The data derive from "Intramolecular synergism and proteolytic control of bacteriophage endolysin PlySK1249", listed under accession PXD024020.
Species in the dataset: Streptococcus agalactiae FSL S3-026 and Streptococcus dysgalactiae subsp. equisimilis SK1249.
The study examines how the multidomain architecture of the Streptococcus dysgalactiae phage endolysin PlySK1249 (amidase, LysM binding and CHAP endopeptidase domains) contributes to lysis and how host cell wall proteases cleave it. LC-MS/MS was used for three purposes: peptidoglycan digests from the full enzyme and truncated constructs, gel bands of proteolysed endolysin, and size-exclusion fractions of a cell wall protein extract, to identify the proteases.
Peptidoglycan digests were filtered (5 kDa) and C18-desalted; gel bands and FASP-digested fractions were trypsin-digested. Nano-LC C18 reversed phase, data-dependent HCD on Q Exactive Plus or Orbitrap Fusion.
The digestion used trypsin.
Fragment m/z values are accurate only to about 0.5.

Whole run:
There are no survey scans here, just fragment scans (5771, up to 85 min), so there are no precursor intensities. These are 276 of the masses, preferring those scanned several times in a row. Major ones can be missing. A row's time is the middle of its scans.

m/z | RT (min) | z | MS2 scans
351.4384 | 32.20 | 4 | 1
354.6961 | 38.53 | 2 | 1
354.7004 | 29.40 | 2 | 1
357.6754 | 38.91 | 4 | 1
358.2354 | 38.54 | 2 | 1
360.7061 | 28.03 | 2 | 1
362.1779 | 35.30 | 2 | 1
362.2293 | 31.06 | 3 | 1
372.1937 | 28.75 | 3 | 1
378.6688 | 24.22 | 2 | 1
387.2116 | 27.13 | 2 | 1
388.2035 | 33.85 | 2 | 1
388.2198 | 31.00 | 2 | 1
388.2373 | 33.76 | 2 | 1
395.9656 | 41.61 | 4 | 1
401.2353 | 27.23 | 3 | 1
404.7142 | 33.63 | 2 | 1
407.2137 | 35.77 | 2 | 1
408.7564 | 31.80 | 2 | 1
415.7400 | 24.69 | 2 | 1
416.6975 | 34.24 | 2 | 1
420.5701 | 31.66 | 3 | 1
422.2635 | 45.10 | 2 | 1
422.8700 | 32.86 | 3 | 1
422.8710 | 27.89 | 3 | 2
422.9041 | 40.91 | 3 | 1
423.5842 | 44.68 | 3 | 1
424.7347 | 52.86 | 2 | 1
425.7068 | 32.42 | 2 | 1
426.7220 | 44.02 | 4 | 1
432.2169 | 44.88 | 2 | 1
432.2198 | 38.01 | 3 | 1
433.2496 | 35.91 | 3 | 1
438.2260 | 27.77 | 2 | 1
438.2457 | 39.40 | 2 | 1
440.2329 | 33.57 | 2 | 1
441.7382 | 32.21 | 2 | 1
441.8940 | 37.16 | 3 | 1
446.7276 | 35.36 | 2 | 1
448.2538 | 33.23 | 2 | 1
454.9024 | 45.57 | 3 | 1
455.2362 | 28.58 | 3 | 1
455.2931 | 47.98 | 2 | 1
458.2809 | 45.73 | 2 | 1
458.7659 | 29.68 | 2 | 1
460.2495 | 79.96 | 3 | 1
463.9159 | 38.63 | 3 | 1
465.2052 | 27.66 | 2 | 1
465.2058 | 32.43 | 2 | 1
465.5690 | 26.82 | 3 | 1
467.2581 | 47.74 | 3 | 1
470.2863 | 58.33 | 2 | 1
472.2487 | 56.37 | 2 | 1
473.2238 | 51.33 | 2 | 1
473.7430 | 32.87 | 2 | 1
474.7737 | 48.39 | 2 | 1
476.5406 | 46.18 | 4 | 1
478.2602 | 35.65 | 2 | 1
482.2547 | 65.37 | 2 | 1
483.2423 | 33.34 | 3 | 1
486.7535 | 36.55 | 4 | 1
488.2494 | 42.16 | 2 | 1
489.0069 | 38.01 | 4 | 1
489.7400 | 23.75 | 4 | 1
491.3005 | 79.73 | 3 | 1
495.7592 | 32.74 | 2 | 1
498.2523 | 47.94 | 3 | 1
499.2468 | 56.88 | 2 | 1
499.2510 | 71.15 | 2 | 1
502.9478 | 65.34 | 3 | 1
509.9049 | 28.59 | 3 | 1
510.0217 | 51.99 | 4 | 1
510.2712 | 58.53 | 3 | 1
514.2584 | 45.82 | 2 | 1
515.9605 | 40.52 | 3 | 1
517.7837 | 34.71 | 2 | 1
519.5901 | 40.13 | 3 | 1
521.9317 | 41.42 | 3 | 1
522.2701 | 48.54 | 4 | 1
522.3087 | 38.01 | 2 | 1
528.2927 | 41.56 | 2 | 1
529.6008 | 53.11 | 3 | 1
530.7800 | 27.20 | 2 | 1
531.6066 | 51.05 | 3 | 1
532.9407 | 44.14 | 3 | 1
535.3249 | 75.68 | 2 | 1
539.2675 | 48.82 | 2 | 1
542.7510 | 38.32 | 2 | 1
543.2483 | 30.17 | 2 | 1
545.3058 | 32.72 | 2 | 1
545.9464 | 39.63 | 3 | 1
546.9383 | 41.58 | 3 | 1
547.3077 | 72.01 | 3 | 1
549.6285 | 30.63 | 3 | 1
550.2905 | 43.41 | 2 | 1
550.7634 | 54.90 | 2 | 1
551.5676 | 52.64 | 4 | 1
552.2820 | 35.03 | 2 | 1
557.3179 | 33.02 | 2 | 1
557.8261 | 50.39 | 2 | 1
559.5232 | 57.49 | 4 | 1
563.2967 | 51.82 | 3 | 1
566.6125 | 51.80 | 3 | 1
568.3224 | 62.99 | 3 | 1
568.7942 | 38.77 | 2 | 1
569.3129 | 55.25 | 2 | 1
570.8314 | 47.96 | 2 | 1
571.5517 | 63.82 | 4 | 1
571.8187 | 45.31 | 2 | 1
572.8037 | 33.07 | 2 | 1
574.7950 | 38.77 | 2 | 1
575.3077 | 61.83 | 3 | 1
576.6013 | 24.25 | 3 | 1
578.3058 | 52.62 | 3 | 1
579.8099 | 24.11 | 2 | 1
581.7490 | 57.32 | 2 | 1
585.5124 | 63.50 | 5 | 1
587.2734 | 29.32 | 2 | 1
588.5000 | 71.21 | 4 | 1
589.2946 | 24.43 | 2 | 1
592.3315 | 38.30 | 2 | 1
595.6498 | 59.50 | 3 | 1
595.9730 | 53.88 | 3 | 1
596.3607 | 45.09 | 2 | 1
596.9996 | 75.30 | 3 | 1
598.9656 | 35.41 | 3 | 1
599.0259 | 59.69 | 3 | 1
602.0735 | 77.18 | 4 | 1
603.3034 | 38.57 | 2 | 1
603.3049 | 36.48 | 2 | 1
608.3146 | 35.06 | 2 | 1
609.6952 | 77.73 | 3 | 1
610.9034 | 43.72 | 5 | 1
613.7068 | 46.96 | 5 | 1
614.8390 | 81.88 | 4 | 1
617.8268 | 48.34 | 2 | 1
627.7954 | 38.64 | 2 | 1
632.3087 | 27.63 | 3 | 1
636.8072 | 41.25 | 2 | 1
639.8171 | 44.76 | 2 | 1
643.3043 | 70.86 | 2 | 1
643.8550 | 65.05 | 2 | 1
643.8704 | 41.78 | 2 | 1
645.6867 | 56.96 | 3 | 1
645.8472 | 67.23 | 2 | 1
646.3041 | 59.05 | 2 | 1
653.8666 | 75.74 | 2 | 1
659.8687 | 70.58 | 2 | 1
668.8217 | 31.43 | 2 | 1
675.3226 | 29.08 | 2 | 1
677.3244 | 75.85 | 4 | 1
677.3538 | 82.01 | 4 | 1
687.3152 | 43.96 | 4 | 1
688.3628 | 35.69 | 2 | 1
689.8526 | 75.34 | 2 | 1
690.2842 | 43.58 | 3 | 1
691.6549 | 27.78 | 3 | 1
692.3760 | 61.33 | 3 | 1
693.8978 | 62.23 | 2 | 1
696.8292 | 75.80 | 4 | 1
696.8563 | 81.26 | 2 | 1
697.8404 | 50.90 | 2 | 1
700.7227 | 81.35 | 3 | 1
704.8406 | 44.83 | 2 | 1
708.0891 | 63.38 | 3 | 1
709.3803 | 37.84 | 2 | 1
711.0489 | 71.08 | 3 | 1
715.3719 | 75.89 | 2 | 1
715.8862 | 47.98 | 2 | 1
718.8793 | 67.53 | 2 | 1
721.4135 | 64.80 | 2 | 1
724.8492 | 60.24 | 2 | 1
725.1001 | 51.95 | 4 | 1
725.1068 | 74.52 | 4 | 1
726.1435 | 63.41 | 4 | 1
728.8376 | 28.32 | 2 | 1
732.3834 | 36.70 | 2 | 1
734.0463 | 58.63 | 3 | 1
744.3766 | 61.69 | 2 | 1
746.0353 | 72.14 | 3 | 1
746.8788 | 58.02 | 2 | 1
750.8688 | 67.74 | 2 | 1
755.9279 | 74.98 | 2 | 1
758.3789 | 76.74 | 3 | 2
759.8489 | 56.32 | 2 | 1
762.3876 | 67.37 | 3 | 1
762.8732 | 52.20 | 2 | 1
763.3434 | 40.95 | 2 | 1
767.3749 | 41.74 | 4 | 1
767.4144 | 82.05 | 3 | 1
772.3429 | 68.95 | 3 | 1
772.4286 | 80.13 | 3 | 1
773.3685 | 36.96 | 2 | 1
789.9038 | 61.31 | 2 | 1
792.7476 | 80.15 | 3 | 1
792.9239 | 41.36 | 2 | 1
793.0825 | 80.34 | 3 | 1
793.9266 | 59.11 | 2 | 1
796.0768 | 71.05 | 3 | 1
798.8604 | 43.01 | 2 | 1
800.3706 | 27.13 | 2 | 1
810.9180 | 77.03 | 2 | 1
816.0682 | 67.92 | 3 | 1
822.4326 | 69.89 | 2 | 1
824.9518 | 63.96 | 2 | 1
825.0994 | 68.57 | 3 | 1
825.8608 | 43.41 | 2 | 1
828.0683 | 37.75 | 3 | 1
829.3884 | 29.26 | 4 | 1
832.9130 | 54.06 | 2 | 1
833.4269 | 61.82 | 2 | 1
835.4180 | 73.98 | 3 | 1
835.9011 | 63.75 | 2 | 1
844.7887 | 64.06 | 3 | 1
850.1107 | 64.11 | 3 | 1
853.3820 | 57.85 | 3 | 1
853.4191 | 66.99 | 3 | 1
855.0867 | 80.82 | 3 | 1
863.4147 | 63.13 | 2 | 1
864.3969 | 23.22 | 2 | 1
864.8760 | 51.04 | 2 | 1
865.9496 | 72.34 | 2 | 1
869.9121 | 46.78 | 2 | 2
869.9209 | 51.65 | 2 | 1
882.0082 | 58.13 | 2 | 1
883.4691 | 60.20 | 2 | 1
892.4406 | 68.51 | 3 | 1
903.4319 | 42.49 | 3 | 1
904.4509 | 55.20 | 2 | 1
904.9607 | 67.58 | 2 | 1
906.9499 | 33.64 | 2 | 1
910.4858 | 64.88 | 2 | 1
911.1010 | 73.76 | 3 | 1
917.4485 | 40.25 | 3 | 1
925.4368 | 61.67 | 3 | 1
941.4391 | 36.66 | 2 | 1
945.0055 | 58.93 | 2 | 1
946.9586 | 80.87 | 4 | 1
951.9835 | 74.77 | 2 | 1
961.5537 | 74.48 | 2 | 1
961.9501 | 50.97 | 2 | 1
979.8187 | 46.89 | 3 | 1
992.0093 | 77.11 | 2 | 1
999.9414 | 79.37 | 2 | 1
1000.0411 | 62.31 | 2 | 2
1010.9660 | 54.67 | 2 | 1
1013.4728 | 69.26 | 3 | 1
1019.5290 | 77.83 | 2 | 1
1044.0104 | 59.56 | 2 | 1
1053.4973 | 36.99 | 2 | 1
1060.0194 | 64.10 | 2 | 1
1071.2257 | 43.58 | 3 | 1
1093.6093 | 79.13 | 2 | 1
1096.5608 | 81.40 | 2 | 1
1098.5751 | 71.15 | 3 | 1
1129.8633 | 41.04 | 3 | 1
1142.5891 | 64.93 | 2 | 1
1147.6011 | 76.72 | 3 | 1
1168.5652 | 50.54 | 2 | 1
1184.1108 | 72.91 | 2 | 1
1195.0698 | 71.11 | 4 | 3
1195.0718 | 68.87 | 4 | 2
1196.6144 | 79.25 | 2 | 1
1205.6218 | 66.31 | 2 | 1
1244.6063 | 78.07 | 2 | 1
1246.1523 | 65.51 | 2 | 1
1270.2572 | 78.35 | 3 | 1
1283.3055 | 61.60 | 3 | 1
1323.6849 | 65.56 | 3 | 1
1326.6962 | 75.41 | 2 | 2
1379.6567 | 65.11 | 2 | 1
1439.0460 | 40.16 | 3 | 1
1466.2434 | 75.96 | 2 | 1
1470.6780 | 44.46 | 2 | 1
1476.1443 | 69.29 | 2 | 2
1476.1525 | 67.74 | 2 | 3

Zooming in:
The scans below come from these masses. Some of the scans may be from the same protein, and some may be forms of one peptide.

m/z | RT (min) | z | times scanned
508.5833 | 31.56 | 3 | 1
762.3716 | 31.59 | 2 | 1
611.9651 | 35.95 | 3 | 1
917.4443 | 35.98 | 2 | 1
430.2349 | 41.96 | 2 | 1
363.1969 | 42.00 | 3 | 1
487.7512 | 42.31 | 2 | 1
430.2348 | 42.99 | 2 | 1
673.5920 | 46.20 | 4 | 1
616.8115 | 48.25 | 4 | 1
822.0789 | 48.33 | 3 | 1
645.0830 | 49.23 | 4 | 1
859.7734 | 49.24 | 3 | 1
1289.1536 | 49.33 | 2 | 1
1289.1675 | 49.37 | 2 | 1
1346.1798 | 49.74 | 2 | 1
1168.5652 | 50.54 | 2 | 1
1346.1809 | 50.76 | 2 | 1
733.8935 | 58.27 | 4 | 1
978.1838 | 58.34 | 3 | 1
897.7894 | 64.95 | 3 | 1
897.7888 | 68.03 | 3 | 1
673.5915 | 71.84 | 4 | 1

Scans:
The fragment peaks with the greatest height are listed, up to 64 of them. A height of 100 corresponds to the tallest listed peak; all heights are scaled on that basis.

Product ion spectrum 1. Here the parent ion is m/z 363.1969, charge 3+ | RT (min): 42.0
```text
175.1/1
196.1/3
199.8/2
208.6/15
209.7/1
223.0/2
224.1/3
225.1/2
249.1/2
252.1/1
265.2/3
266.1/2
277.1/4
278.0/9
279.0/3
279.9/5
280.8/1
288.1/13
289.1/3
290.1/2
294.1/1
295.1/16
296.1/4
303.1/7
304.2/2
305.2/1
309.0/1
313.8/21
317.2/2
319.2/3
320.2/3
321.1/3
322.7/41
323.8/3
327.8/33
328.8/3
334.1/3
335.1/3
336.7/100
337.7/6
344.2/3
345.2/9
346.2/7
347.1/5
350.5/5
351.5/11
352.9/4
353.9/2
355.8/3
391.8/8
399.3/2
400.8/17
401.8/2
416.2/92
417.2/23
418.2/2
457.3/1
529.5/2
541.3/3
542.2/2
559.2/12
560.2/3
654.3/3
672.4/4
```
What each peak is: y2+ (288.1), y3+ (416.2), y3++ (208.6), y4++ (265.2), b5+ (559.2), b6+ (672.4), b6++ (336.7), b7++ (400.8), b6-H2O++ (327.8), b7-H2O++ (391.8), y3+ M+1 (417.2), b5+ M+1 (560.2)
Candidate sequences:
  LDQDSIQLR - 0.99
Source protein: Protein B (P09879)

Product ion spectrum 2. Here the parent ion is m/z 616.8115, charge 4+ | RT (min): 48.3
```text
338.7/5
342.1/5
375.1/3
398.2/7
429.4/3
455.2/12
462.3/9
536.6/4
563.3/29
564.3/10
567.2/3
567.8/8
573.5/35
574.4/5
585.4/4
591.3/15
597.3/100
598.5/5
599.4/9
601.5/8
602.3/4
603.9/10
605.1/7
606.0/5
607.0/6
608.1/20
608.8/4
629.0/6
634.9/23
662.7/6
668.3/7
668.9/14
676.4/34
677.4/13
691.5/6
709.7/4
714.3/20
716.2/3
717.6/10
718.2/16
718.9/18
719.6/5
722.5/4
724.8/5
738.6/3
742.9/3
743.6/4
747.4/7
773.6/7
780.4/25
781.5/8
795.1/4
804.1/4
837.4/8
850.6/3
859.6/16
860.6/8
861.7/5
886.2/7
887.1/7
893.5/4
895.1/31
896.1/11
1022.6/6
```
What each peak is: y3+ (375.1), y4+ (462.3), y5+ (563.3), y6+ (676.4), y7+ (747.4), y13++ (722.5), y14++ (804.1), b15++ (859.6), b15+++ (573.5), b16++ (895.1), b16+++ (597.3), b17+++ (634.9), y5+ M+1 (564.3), y6+ M+1 (677.4)
Candidate sequences:
  KDNVQGTDYEKPVNEAITSVEK - 0.99
Source protein: Protein B (P09879)

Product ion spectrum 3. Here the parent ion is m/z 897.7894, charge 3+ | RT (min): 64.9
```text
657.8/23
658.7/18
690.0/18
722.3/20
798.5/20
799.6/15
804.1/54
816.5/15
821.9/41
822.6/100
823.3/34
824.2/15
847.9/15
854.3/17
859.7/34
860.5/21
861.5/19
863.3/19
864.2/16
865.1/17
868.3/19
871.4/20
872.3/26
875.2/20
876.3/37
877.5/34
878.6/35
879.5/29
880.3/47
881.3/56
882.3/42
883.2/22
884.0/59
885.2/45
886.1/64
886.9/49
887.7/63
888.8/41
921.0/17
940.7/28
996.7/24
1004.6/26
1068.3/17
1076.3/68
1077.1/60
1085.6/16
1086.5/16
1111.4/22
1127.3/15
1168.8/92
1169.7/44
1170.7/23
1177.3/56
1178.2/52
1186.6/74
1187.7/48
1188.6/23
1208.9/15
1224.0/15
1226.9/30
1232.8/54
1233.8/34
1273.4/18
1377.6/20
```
What each peak is: y8+ (876.3), y11+ (1186.6), y12++ (657.8), y13++ (722.3), y14++ (804.1), y17++ (940.7), y18++ (1004.6), y20++ (1111.4), y21++ (1168.8), y22++ (1232.8), b10+ (1085.6), b12+ (1377.6), b22++ (1208.9), b23++ (1273.4), y11+ M+1 (1187.7)
Candidate sequences:
  NIKDNVQGTDYEKPVNEAITSVEK - 0.99
Source protein: Protein B (P09879)

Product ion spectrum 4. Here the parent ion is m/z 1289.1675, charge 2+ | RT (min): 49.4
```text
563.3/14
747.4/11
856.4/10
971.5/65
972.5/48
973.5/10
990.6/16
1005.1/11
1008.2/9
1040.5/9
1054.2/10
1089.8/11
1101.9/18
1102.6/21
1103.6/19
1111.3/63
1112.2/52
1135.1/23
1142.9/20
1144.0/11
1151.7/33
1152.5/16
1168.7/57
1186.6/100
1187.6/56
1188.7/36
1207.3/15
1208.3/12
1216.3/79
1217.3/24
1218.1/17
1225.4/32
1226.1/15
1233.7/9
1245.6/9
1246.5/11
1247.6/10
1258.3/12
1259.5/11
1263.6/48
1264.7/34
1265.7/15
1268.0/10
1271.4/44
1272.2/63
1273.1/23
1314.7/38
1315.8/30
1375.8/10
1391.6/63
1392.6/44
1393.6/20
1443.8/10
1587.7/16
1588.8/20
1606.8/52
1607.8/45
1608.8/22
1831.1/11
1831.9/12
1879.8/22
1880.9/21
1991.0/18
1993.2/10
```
Against scan 3, the neutral mass is about 114.03 Da lighter. The peaks in common include that scan's y11+, y20++ and y21++. Shifted by that mass, divided by the ion's charge: scan 3's b10+ to 971.5 (b9+ here), b12+ to 1263.6 (b11+ here), b22++ to 1151.7 (b21++ here), b23++ to 1216.3 (b22++ here).
What each peak is: y5+ (563.3), y7+ (747.4), y9+ (990.6), y11+ (1186.6), y12+ (1314.7), y13+ (1443.8), y14+ (1606.8), y17+ (1879.8), y19++ (1054.2), y20++ (1111.3), y21++ (1168.7), b8+ (856.4), b9+ (971.5), b11+ (1263.6), b12+ (1391.6), b14+ (1587.7), b18++ (1008.2), b21++ (1151.7), b22++ (1216.3), y14-H2O+ (1588.8), y18-NH3+ (1991.0), b11-H2O+ (1245.6), b11-NH3+ (1246.5), b9+ M+1 (972.5), y11+ M+1 (1187.6), b11-NH3+ M+1 (1247.6), b11+ M+1 (1264.7), y12+ M+1 (1315.8), b12+ M+1 (1392.6), y14+ M+1 (1607.8), y17+ M+1 (1880.9)
Candidate sequences:
  IKDNVQGTDYEKPVNEAITSVEK - 0.90
Source protein: Protein B (P09879)

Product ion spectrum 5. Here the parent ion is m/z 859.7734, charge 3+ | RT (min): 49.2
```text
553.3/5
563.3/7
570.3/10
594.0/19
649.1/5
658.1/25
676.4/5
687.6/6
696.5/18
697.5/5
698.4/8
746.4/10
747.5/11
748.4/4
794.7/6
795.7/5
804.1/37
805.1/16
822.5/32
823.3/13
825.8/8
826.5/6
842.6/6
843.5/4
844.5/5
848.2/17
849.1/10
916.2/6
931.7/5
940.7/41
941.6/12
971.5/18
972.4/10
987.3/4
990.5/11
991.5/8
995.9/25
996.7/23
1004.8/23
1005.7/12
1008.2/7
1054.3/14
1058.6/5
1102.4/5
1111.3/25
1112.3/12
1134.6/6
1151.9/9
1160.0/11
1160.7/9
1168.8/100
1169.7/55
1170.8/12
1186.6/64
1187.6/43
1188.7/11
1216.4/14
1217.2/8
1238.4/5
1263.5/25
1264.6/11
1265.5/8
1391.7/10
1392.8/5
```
Same neutral mass as scan 4, in a different charge state and at about the same time. The peaks in common include scan 4's b22++, y5+, y7+, y9+, y11+, y19++, y20++ and y21++.
What each peak is: y5+ (563.3), y6+ (676.4), y7+ (747.5), y9+ (990.5), y11+ (1186.6), y11++ (594.0), y12++ (658.1), y14++ (804.1), y17++ (940.7), y18++ (1004.8), y19++ (1054.3), y20++ (1111.3), y21++ (1168.8), y22+++ (822.5), b5+ (570.3), b6+ (698.4), b9+ (971.5), b10+ (1134.6), b11+ (1263.5), b12+ (1391.7), b12++ (696.5), b16++ (916.2), b18++ (1008.2), b19++ (1058.6), b21++ (1151.9), b22++ (1216.4), b5-NH3+ (553.3), y7+ M+1 (748.4), b9+ M+1 (972.4), y9+ M+1 (991.5), y11+ M+1 (1187.6), b11+ M+1 (1264.6), b12+ M+1 (1392.8)
Candidate sequences:
  IKDNVQGTDYEKPVNEAITSVEK - 0.99
Source protein: Protein B (P09879)

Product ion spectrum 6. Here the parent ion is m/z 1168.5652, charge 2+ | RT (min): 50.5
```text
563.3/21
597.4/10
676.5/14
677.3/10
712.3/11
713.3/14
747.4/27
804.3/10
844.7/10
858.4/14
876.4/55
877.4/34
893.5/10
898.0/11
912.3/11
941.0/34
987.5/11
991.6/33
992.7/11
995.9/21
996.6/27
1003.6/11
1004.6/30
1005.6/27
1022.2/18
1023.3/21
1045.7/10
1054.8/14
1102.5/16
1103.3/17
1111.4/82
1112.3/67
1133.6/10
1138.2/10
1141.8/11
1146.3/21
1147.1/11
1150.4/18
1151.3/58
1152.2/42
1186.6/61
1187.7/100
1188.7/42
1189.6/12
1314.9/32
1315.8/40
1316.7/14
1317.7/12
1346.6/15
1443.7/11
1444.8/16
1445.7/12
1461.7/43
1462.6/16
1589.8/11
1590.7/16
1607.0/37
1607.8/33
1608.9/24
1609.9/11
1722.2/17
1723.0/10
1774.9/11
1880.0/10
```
Relative to scan 2, the neutral mass is about 128.10 Da lighter. The peaks in common include scan 2's y5+, y6+ and y7+.
What each peak is: y5+ (563.3), y6+ (676.5), y7+ (747.4), y8+ (876.4), y11+ (1186.6), y12+ (1314.9), y13+ (1443.7), y14+ (1607.0), y16++ (912.3), y17+ (1880.0), y18++ (1004.6), y20++ (1111.4), b8+ (893.5), b12+ (1346.6), b14+ (1589.8), y8-H2O+ (858.4), b6-H2O+ (597.4), b7-H2O+ (712.3), b7-NH3+ (713.3), y8+ M+1 (877.4), y14+ M+1 (1607.8)
Candidate sequences:
  DNVQGTDYEKPVNEAITSVEK - 0.99
Source protein: Protein B (P09879)

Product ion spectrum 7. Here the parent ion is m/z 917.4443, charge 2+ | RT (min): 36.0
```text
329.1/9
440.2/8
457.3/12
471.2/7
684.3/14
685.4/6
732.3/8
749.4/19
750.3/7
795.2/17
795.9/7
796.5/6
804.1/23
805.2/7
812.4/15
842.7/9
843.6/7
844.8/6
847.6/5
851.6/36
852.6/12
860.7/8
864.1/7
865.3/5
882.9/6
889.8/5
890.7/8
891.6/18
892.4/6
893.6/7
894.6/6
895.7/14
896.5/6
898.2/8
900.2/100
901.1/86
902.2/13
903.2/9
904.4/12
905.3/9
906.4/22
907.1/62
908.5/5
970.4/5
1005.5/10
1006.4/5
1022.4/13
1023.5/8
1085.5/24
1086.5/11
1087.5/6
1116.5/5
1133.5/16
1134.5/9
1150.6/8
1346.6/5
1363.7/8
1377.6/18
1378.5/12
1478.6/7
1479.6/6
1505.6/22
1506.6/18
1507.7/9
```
Compared with scan 3, the neutral mass is about 857.47 Da lighter. Recurring here: that scan's b10+ and b12+. Shifted by that mass, divided by the ion's charge: that scan's y11+ to 329.1 (y3+ here), y22++ to 804.1 (y14++ here).
What each peak is: y3+ (329.1), y4+ (457.3), y6+ (749.4), y9+ (1022.4), y10+ (1150.6), y12+ (1363.7), y13+ (1478.6), y14++ (804.1), y15++ (860.7), b4+ (471.2), b6+ (684.3), b7+ (812.4), b9+ (970.4), b10+ (1085.5), b12+ (1377.6), b13+ (1505.6), y4-NH3+ (440.2), y6-NH3+ (732.3), y9-NH3+ (1005.5), y10-NH3+ (1133.5), y12-NH3+ (1346.6), b15++ or y15-H2O++ (851.6), parent-H2O++ (908.5), b6+ M+1 (685.4), y6+ M+1 (750.3), y9-NH3+ M+1 (1006.4), y9+ M+1 (1023.5), b10+ M+1 (1086.5), y10-NH3+ M+1 (1134.5), b12+ M+1 (1378.5), y13+ M+1 (1479.6), b13+ M+1 (1506.6)
Candidate sequences:
  NIKDNVQGTDYEKPVN - 0.90
Source protein: Protein B (P09879)

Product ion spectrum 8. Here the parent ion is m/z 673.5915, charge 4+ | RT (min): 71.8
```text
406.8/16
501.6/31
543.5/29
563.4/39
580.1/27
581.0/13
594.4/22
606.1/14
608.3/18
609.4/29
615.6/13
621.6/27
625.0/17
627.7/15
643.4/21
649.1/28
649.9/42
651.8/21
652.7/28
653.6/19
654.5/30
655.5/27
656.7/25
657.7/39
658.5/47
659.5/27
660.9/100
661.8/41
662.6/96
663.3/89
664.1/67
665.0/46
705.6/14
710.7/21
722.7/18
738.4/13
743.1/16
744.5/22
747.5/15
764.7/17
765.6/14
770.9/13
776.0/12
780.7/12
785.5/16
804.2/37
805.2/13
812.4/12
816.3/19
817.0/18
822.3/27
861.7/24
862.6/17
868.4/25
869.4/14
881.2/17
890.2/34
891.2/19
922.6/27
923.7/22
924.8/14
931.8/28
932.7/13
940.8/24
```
The same neutral mass as scan 3, at another charge, but 7 min later. The peaks in common include that scan's y12++, y13++, y14++ and y17++.
What each peak is: y5+ (563.4), y7+ (747.5), y12++ (657.7), y13++ (722.7), y14++ (804.2), y15++ (861.7), y17++ (940.8), b7+ (812.4), b7++ (406.8), b10++ (543.5), b11++ (625.0)
Candidate sequences:
  NIKDNVQGTDYEKPVNEAITSVEK - 0.90
Source protein: Protein B (P09879)

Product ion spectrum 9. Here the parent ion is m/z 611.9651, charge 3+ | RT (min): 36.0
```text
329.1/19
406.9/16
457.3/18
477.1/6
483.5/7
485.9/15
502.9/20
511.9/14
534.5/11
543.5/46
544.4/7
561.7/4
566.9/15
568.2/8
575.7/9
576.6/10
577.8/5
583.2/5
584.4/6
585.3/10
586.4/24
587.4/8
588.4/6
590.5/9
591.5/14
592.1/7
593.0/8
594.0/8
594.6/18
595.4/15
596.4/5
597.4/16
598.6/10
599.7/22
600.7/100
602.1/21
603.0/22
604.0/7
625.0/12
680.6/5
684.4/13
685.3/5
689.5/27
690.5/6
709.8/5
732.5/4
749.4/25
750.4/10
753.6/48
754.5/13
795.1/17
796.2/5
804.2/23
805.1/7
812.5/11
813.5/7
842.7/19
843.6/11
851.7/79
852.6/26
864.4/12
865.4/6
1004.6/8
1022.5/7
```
The same neutral mass as scan 7, at another charge and at about the same time. Recurring here: scan 7's b6+, b7+, y3+, y4+, y6+, y9+ and y14++.
What each peak is: y3+ (329.1), y4+ (457.3), y5+ (586.4), y6+ (749.4), y7+ (864.4), y8++ (483.5), y9+ (1022.5), y9++ (511.9), y10++ (575.7), y14++ (804.2), b5+ (585.3), b6+ (684.4), b7+ (812.5), b7++ (406.9), b9++ (485.9), b10++ (543.5), b11++ (625.0), b12++ (689.5), b13++ (753.6), b15++ (851.7), y9-H2O++ or b13+++ (502.9), y5+ M+1 (587.4), b6+ M+1 (685.3), y6+ M+1 (750.4), y7+ M+1 (865.4)
Candidate sequences:
  NIKDNVQGTDYEKPVN - 0.90
Source protein: Protein B (P09879)

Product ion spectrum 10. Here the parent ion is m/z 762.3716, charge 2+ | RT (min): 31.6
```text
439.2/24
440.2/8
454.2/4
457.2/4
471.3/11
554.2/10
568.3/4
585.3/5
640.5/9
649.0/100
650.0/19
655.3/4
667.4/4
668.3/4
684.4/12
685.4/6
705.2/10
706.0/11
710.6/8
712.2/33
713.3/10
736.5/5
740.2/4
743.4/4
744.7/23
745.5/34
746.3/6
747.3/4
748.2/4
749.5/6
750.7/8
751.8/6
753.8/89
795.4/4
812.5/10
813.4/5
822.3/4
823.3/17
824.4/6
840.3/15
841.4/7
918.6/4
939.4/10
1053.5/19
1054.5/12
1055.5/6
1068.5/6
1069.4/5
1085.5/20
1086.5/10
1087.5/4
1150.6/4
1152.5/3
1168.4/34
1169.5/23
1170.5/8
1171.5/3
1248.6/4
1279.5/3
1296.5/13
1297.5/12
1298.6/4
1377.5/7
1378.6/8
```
Relative to scan 9, this peptide measures about 310.14 Da lighter. The peaks in common include that scan's b5+, b6+ and b7+. Moved by the same mass, divided by the ion's charge: that scan's y6+ to 439.2 (y3+ here), y7+ to 554.2 (y4+ here), y9+ to 712.2 (y6+ here), y14++ to 649.0 (y11++ here).
What each peak is: y3+ (439.2), y4+ (554.2), y5+ (655.3), y6+ (712.2), y7+ (840.3), y8+ (939.4), y9+ (1053.5), y10+ (1168.4), y11+ (1296.5), y11++ (649.0), y12++ (705.2), b4+ (471.3), b5+ (585.3), b6+ (684.4), b7+ (812.5), b10+ (1085.5), b11+ (1248.6), b12+ (1377.5), y7-H2O+ (822.3), y7-NH3+ (823.3), y11-NH3+ (1279.5), b4-NH3+ (454.2), b5-NH3+ (568.3), b6-NH3+ (667.4), b7-NH3+ (795.4), b10-NH3+ (1068.5), y3+ M+1 (440.2), b6+ M+1 (685.4), y6+ M+1 (713.3), b7+ M+1 (813.4), y7-NH3+ M+1 (824.4), y7+ M+1 (841.4), y9+ M+1 (1054.5), b10-NH3+ M+1 (1069.4), b10+ M+1 (1086.5), y10+ M+1 (1169.5), y11+ M+1 (1297.5)
Candidate sequences:
  NIKDNVQGTDYEK - 0.99
Source protein: Protein B (P09879)

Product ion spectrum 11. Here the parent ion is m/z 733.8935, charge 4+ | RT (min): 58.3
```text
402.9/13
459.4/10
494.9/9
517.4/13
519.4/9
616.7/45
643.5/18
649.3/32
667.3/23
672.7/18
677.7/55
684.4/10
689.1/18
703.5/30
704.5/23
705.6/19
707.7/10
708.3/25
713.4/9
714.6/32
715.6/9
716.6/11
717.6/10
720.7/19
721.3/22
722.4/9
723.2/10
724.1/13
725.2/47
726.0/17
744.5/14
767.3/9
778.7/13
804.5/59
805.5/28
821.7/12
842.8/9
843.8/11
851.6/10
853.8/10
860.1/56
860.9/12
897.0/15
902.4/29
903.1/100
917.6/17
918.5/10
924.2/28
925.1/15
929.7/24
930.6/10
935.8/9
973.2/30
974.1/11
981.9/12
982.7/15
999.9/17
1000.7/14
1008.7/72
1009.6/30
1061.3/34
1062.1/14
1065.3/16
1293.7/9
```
Relative to scan 8, this peptide measures about 241.21 Da heavier. Moved by the same mass, divided by the ion's charge: scan 8's y5+ to 804.5 (y7+ here), y12++ to 778.7 (y14++ here), y15++ to 981.9 (y17++ here), y17++ to 1061.3 (y19++ here).
What each peak is: y4+ (517.4), y6+ (703.5), y7+ (804.5), y7++ (402.9), y8+ (917.6), y8++ (459.4), y9++ (494.9), y13++ (714.6), y14++ (778.7), y17++ (981.9), y19++ (1061.3), y22+++ (821.7), y23+++ (860.1), b6+ (684.4), b17++ (973.2), b18++ (1008.7), b19++ (1065.3), b15++ or b8-H2O+ (851.6), y7+ M+1 (805.5), y8+ M+1 (918.5)
Candidate sequences:
  NIKDNVQGTDYEKPVNEAITSVEKLK - 0.90
Source protein: Protein B (P09879)

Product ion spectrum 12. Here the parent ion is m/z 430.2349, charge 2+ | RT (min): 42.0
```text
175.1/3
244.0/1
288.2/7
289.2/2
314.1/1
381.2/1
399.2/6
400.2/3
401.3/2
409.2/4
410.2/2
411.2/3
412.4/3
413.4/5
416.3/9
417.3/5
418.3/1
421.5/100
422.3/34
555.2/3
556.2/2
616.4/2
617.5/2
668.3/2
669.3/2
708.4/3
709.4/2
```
What each peak is: y1+ (175.1), y2+ (288.2), y3+ (416.3), b2+ (244.0), y3-NH3+ (399.2), b3-NH3+ (314.1), b5-NH3+ (555.2), b6-NH3+ (668.3), parent-H2O++ (421.5)
Candidate sequences:
  QDSIQLR - 0.98
Source protein: Protein B (P09879)

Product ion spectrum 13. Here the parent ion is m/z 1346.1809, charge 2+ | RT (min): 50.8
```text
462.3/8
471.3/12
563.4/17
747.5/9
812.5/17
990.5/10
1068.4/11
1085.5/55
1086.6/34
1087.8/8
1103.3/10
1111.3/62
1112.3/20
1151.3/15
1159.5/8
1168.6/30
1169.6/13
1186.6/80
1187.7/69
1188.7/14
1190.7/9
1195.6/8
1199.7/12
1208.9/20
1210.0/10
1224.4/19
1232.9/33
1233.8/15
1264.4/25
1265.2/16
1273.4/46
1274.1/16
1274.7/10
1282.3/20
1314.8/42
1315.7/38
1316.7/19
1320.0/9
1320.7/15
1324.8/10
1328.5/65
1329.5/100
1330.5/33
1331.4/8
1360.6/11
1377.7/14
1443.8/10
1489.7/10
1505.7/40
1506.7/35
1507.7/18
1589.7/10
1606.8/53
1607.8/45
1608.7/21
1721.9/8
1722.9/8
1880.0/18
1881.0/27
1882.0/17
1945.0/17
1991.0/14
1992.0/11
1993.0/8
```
Same neutral mass as scan 3, at another charge, but 14 min earlier. Recurring here: that scan's b10+, b12+, b23++, y11+, y20++ and y22++.
What each peak is: y4+ (462.3), y5+ (563.4), y7+ (747.5), y9+ (990.5), y11+ (1186.6), y12+ (1314.8), y13+ (1443.8), y14+ (1606.8), y15+ (1721.9), y17+ (1880.0), y20++ (1111.3), y22++ (1232.9), b4+ (471.3), b7+ (812.5), b10+ (1085.5), b12+ (1377.7), b13+ (1505.7), b17+ (1945.0), b23++ (1273.4), b10-NH3+ (1068.4), b12-NH3+ (1360.6), y21-H2O++ or b21++ (1159.5), y11-H2O+ or y21++ (1168.6), b10+ M+1 (1086.6), y11+ M+1 (1187.7), y12+ M+1 (1315.7), b13+ M+1 (1506.7), y14+ M+1 (1607.8), y15+ M+1 (1722.9)
Candidate sequences:
  NIKDNVQGTDYEKPVNEAITSVEK - 0.99
Source protein: Protein B (P09879)

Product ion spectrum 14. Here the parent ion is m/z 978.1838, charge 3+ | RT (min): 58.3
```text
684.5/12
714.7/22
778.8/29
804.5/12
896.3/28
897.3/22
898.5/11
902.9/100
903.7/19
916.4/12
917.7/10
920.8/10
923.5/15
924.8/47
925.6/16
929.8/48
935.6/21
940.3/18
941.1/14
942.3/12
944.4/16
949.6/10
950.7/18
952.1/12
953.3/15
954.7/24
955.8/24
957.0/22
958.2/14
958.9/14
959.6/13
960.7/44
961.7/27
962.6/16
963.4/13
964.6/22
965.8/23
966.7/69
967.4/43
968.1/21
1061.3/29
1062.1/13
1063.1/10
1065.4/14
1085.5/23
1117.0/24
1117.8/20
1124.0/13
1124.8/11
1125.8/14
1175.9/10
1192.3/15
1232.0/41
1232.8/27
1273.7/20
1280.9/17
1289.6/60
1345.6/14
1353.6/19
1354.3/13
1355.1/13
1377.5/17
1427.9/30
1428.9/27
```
The same neutral mass as scan 11, at another charge and at about the same time. Shared peaks include scan 11's b6+, b19++, y7+, y8+, y13++, y14++ and y19++.
What each peak is: y7+ (804.5), y8+ (917.7), y13+ (1427.9), y13++ (714.7), y14++ (778.8), y16++ (924.8), y19++ (1061.3), y23++ (1289.6), y24+++ (902.9), b6+ (684.5), b10+ (1085.5), b19++ (1065.4), b25+++ (929.8), y22++ or y11+ (1232.0), y13+ M+1 (1428.9)
Candidate sequences:
  NIKDNVQGTDYEKPVNEAITSVEKLK - 0.90
Source protein: Protein B (P09879)

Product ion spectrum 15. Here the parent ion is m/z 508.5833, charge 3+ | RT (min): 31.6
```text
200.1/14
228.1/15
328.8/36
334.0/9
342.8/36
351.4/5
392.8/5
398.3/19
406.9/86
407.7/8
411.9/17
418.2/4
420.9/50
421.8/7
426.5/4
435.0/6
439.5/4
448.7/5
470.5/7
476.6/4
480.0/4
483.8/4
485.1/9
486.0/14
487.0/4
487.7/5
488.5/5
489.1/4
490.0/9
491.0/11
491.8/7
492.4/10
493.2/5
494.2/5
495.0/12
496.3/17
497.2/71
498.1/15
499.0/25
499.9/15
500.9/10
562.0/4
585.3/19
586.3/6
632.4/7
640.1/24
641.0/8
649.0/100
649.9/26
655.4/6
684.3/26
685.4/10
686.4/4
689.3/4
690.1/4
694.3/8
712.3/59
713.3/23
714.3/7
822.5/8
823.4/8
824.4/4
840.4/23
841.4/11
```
Same neutral mass as scan 10, at another charge and at about the same time. Shared peaks include that scan's b5+, b6+, y5+, y6+, y7+ and y11++.
What each peak is: y5+ (655.4), y6+ (712.3), y7+ (840.4), y7++ (420.9), y11++ (649.0), b2+ (228.1), b5+ (585.3), b6+ (684.3), b6++ (342.8), b7++ (406.9), b9++ (486.0), b12++ (689.3), y6-H2O+ (694.3), a2+ (200.1), b5+ M+1 (586.3), b6+ M+1 (685.4), y6+ M+1 (713.3), y7+ M+1 (841.4)
Candidate sequences:
  NIKDNVQGTDYEK - 0.99
Source protein: Protein B (P09879)

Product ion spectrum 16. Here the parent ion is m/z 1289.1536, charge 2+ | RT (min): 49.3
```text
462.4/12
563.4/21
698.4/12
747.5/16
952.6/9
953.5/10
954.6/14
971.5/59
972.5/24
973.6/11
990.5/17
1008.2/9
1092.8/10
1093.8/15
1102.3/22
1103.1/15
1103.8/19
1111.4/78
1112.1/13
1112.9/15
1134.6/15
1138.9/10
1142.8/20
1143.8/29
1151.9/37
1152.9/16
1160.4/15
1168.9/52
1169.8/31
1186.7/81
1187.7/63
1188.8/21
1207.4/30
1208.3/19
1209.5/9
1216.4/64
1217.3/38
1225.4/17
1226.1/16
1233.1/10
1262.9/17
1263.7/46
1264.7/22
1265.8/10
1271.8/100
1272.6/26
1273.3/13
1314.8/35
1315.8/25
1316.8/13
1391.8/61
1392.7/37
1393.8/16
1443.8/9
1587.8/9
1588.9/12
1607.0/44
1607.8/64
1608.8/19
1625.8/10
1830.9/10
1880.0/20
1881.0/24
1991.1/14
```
The same neutral mass as scan 5, at another charge and at about the same time. The peaks in common include that scan's b21++, b22++, y5+, y7+, y9+, y11+, y20++ and y21++.
What each peak is: y4+ (462.4), y5+ (563.4), y7+ (747.5), y9+ (990.5), y11+ (1186.7), y12+ (1314.8), y13+ (1443.8), y14+ (1607.0), y17+ (1880.0), y20++ (1111.4), y21++ (1168.9), b6+ (698.4), b9+ (971.5), b10+ (1134.6), b11+ (1263.7), b12+ (1391.8), b14+ (1587.8), b16+ (1830.9), b18++ (1008.2), b21++ (1151.9), b22++ (1216.4), y14-H2O+ (1588.9), y18-NH3+ (1991.1), b9-H2O+ (953.5), b9-NH3+ (954.6), b20++ or y20-H2O++ (1102.3), b9+ M+1 (972.5), y11+ M+1 (1187.7), b11+ M+1 (1264.7), y12+ M+1 (1315.8), b12+ M+1 (1392.7), y17+ M+1 (1881.0)
Candidate sequences:
  IKDNVQGTDYEKPVNEAITSVEK - 0.99
Source protein: Protein B (P09879)

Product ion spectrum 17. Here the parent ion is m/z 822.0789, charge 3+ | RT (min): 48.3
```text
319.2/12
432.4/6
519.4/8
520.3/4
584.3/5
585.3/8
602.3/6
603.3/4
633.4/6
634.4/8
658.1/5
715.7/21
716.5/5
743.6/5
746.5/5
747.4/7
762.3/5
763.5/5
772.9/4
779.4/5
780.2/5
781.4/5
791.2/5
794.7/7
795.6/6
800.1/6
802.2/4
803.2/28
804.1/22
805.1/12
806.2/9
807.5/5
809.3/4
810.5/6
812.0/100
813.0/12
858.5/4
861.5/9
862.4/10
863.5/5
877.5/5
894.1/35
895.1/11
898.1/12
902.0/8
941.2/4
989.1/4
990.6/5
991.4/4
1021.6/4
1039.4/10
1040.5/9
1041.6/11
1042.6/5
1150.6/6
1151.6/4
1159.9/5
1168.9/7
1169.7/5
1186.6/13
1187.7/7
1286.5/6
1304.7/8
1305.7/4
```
Compared with scan 16, this peptide measures about 113.08 Da lighter. Recurring here: scan 16's y7+, y9+ and y11+. Moved by the same mass: scan 16's b6+ to 585.3 (b5+ here), b10+ to 1021.6 (b9+ here).
What each peak is: y7+ (747.4), y9+ (990.6), y11+ (1186.6), y15++ (861.5), b5+ (585.3), b9+ (1021.6), y11+ M+1 (1187.7)
Candidate sequences:
  KDNVQGTDYEKPVNEAITSVEK - 0.99
Source protein: Protein B (P09879)

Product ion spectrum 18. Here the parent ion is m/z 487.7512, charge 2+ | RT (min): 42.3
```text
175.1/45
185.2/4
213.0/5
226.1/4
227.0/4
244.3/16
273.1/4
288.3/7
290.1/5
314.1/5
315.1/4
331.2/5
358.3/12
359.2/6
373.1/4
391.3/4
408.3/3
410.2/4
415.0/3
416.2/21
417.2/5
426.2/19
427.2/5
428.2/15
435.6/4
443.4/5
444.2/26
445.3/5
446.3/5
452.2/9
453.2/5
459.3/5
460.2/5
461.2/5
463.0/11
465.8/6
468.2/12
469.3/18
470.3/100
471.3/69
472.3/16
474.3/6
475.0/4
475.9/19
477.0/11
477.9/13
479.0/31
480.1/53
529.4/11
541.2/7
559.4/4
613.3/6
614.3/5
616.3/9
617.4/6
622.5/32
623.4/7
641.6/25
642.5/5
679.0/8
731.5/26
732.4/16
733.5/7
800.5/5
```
Against scan 1, this peptide measures about 113.08 Da lighter. Shared peaks include scan 1's y2+ and y3+. Shifted by that mass: scan 1's b5+ to 446.3 (b4+ here), b6+ to 559.4 (b5+ here).
What each peak is: y1+ (175.1), y2+ (288.3), y3+ (416.2), y4+ (529.4), y5+ (616.3), y6+ (731.5), b2+ (244.3), b4+ (446.3), b5+ (559.4), b7+ (800.5), b2-H2O+ (226.1), b2-NH3+ (227.0), b4-H2O+ (428.2), b5-H2O+ (541.2), a3+ (331.2), parent-H2O++ (479.0), y3+ M+1 (417.2)
Candidate sequences:
  DQDSIQLR - 0.99
Source protein: Protein B (P09879)

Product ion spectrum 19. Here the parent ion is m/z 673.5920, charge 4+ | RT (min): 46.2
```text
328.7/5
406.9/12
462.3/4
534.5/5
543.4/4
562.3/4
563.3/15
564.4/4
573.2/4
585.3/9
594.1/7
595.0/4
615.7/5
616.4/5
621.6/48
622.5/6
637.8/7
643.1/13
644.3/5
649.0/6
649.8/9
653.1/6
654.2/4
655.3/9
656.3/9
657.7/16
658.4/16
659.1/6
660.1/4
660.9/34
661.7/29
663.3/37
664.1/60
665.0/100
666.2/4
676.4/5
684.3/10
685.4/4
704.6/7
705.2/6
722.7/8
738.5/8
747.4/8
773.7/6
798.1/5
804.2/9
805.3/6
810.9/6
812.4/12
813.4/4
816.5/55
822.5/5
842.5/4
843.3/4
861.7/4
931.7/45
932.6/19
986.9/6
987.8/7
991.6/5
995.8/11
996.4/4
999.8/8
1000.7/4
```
The same precursor as scan 8, but 26 min earlier. Shared peaks include that scan's b7+, b7++, y5+, y7+, y12++, y13++ and y14++.
What each peak is: y4+ (462.3), y5+ (563.3), y6+ (676.4), y7+ (747.4), y12++ (657.7), y13++ (722.7), y14++ (804.2), b5+ (585.3), b6+ (684.3), b7+ (812.4), b7++ (406.9), y17-H2O++ (931.7), a6+ (656.3), y5+ M+1 (564.4), b6+ M+1 (685.4), b7+ M+1 (813.4)
Candidate sequences:
  NIKDNVQGTDYEKPVNEAITSVEK - 0.99
Source protein: Protein B (P09879)

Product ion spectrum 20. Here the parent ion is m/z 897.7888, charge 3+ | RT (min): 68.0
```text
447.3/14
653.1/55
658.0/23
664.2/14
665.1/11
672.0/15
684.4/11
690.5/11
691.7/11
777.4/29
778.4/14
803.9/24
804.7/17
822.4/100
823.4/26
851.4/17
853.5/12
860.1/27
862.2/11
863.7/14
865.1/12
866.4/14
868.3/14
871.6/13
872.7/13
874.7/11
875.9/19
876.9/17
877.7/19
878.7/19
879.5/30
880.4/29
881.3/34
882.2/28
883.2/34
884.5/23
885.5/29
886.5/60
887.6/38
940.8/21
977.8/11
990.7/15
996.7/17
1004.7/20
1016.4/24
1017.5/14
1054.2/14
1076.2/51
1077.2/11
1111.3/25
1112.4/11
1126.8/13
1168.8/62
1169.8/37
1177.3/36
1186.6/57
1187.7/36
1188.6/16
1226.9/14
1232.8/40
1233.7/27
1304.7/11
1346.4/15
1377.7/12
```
The same precursor as scan 3, but 3 min later. The peaks in common include scan 3's y11+, y12++, y14++, y17++, y18++, y20++, y21++ and y22++.
What each peak is: y9+ (990.7), y11+ (1186.6), y12++ (658.0), y14++ (803.9), y17++ (940.8), y18++ (1004.7), y19++ (1054.2), y20++ (1111.3), y21++ (1168.8), y22++ (1232.8), y22+++ (822.4), y23+++ (860.1), b6+ (684.4), b12+ (1377.7), b15++ or b8-H2O+ (851.4), y11+ M+1 (1187.7)
Candidate sequences:
  NIKDNVQGTDYEKPVNEAITSVEK - 0.90
Source protein: Protein B (P09879)

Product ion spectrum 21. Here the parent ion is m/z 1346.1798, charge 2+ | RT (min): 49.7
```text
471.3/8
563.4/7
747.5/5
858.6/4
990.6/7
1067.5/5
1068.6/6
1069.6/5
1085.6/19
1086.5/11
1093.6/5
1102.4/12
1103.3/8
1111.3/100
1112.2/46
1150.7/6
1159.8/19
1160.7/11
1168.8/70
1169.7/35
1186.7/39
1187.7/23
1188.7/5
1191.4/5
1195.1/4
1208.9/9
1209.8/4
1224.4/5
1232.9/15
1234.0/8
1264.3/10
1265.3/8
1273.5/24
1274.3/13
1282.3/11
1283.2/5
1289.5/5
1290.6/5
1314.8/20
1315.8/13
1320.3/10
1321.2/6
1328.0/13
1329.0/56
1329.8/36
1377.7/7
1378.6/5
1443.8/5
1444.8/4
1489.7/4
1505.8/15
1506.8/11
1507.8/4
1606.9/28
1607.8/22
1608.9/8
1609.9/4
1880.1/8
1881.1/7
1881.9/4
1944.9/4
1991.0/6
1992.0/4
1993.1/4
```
Same neutral mass as scan 20, at another charge, but 18 min earlier. Shared peaks include that scan's b12+, y9+, y11+, y20++, y21++ and y22++.
What each peak is: y5+ (563.4), y7+ (747.5), y9+ (990.6), y11+ (1186.7), y12+ (1314.8), y13+ (1443.8), y14+ (1606.9), y20++ (1111.3), y21++ (1168.8), y22++ (1232.9), b4+ (471.3), b10+ (1085.6), b12+ (1377.7), b13+ (1505.8), b17+ (1944.9), b22++ (1208.9), b23++ (1273.5), y8-H2O+ (858.6), y18-NH3+ (1991.0), y20-H2O++ (1102.4), y21-H2O++ (1159.8), b10-H2O+ (1067.5), b10-NH3+ (1068.6), b23-H2O++ (1264.3), b10-NH3+ M+1 (1069.6), b10+ M+1 (1086.5), y11+ M+1 (1187.7), y12+ M+1 (1315.8), b12+ M+1 (1378.6), y13+ M+1 (1444.8), b13+ M+1 (1506.8), y14+ M+1 (1607.8), y18-NH3+ M+1 (1992.0)
Candidate sequences:
  NIKDNVQGTDYEKPVNEAITSVEK - 0.99
Source protein: Protein B (P09879)

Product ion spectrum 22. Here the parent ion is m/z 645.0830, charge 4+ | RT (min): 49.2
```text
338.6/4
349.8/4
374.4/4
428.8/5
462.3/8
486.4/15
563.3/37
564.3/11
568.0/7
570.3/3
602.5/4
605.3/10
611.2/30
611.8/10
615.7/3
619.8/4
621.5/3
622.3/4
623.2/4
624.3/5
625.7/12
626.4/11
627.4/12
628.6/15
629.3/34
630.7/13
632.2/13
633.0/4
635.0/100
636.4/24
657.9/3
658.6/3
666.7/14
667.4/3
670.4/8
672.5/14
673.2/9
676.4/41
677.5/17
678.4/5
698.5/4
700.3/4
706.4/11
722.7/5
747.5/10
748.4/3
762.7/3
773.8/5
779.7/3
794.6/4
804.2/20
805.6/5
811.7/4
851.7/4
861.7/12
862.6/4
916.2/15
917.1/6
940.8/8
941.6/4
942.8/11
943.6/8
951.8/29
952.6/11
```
The same neutral mass as scan 5, at another charge and at about the same time. The peaks in common include that scan's b6+, b16++, y5+, y6+, y7+, y12++, y14++ and y17++.
What each peak is: y4+ (462.3), y5+ (563.3), y6+ (676.4), y7+ (747.5), y12++ (657.9), y14++ (804.2), y15++ (861.7), y17++ (940.8), b5+ (570.3), b6+ (698.5), b9++ (486.4), b11++ (632.2), b16++ (916.2), b16+++ (611.2), b17++ (951.8), b17+++ (635.0), b18+++ (672.5), b19+++ (706.4), y5+ M+1 (564.3), y6+ M+1 (677.5), y7+ M+1 (748.4)
Candidate sequences:
  IKDNVQGTDYEKPVNEAITSVEK - 0.99
Source protein: Protein B (P09879)

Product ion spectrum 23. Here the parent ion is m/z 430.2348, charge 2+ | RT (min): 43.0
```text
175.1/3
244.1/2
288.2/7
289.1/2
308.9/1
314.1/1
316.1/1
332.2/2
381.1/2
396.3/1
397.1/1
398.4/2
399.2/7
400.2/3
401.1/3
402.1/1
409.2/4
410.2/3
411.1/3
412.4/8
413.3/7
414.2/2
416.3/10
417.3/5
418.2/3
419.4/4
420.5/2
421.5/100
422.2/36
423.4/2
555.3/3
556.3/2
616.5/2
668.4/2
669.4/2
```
The same precursor as scan 12. The peaks in common include scan 12's y1+, y2+ and y3+.
What each peak is: y1+ (175.1), y2+ (288.2), y3+ (416.3), y3-NH3+ (399.2), b5-NH3+ (555.3), parent-H2O++ (421.5)
Candidate sequences:
  QDSIQLR - 0.95
Source protein: Protein B (P09879)

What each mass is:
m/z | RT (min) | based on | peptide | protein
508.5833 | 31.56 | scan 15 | NIKDNVQGTDYEK | Protein B (P09879)
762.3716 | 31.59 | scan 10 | NIKDNVQGTDYEK | Protein B (P09879)
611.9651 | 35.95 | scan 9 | NIKDNVQGTDYEKPVN | Protein B (P09879)
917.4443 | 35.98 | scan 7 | NIKDNVQGTDYEKPVN | Protein B (P09879)
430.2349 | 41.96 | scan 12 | QDSIQLR | Protein B (P09879)
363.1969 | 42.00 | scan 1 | LDQDSIQLR | Protein B (P09879)
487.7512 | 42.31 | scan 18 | DQDSIQLR | Protein B (P09879)
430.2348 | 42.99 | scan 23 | QDSIQLR | Protein B (P09879)
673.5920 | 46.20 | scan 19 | NIKDNVQGTDYEKPVNEAITSVEK | Protein B (P09879)
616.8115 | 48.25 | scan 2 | KDNVQGTDYEKPVNEAITSVEK | Protein B (P09879)
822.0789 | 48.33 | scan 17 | KDNVQGTDYEKPVNEAITSVEK | Protein B (P09879)
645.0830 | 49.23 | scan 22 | IKDNVQGTDYEKPVNEAITSVEK | Protein B (P09879)
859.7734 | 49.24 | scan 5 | IKDNVQGTDYEKPVNEAITSVEK | Protein B (P09879)
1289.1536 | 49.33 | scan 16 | IKDNVQGTDYEKPVNEAITSVEK | Protein B (P09879)
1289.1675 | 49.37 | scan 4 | IKDNVQGTDYEKPVNEAITSVEK | Protein B (P09879)
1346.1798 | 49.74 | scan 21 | NIKDNVQGTDYEKPVNEAITSVEK | Protein B (P09879)
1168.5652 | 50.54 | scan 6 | DNVQGTDYEKPVNEAITSVEK | Protein B (P09879)
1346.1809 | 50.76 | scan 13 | NIKDNVQGTDYEKPVNEAITSVEK | Protein B (P09879)
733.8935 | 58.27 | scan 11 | NIKDNVQGTDYEKPVNEAITSVEKLK | Protein B (P09879)
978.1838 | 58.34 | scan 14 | NIKDNVQGTDYEKPVNEAITSVEKLK | Protein B (P09879)
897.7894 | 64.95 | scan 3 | NIKDNVQGTDYEKPVNEAITSVEK | Protein B (P09879)
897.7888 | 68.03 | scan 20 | NIKDNVQGTDYEKPVNEAITSVEK | Protein B (P09879)
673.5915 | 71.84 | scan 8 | NIKDNVQGTDYEKPVNEAITSVEK | Protein B (P09879)

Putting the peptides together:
- Scans 1, 2, 3, 4, 5, 6, 7, 8, 9, 10, 11, 12, 13, 14, 15, 16, 17, 18, 19, 20, 21, 22 and 23: 10 peptides of Protein B (P09879). These scans cover residues 25-59 of its 226 residues.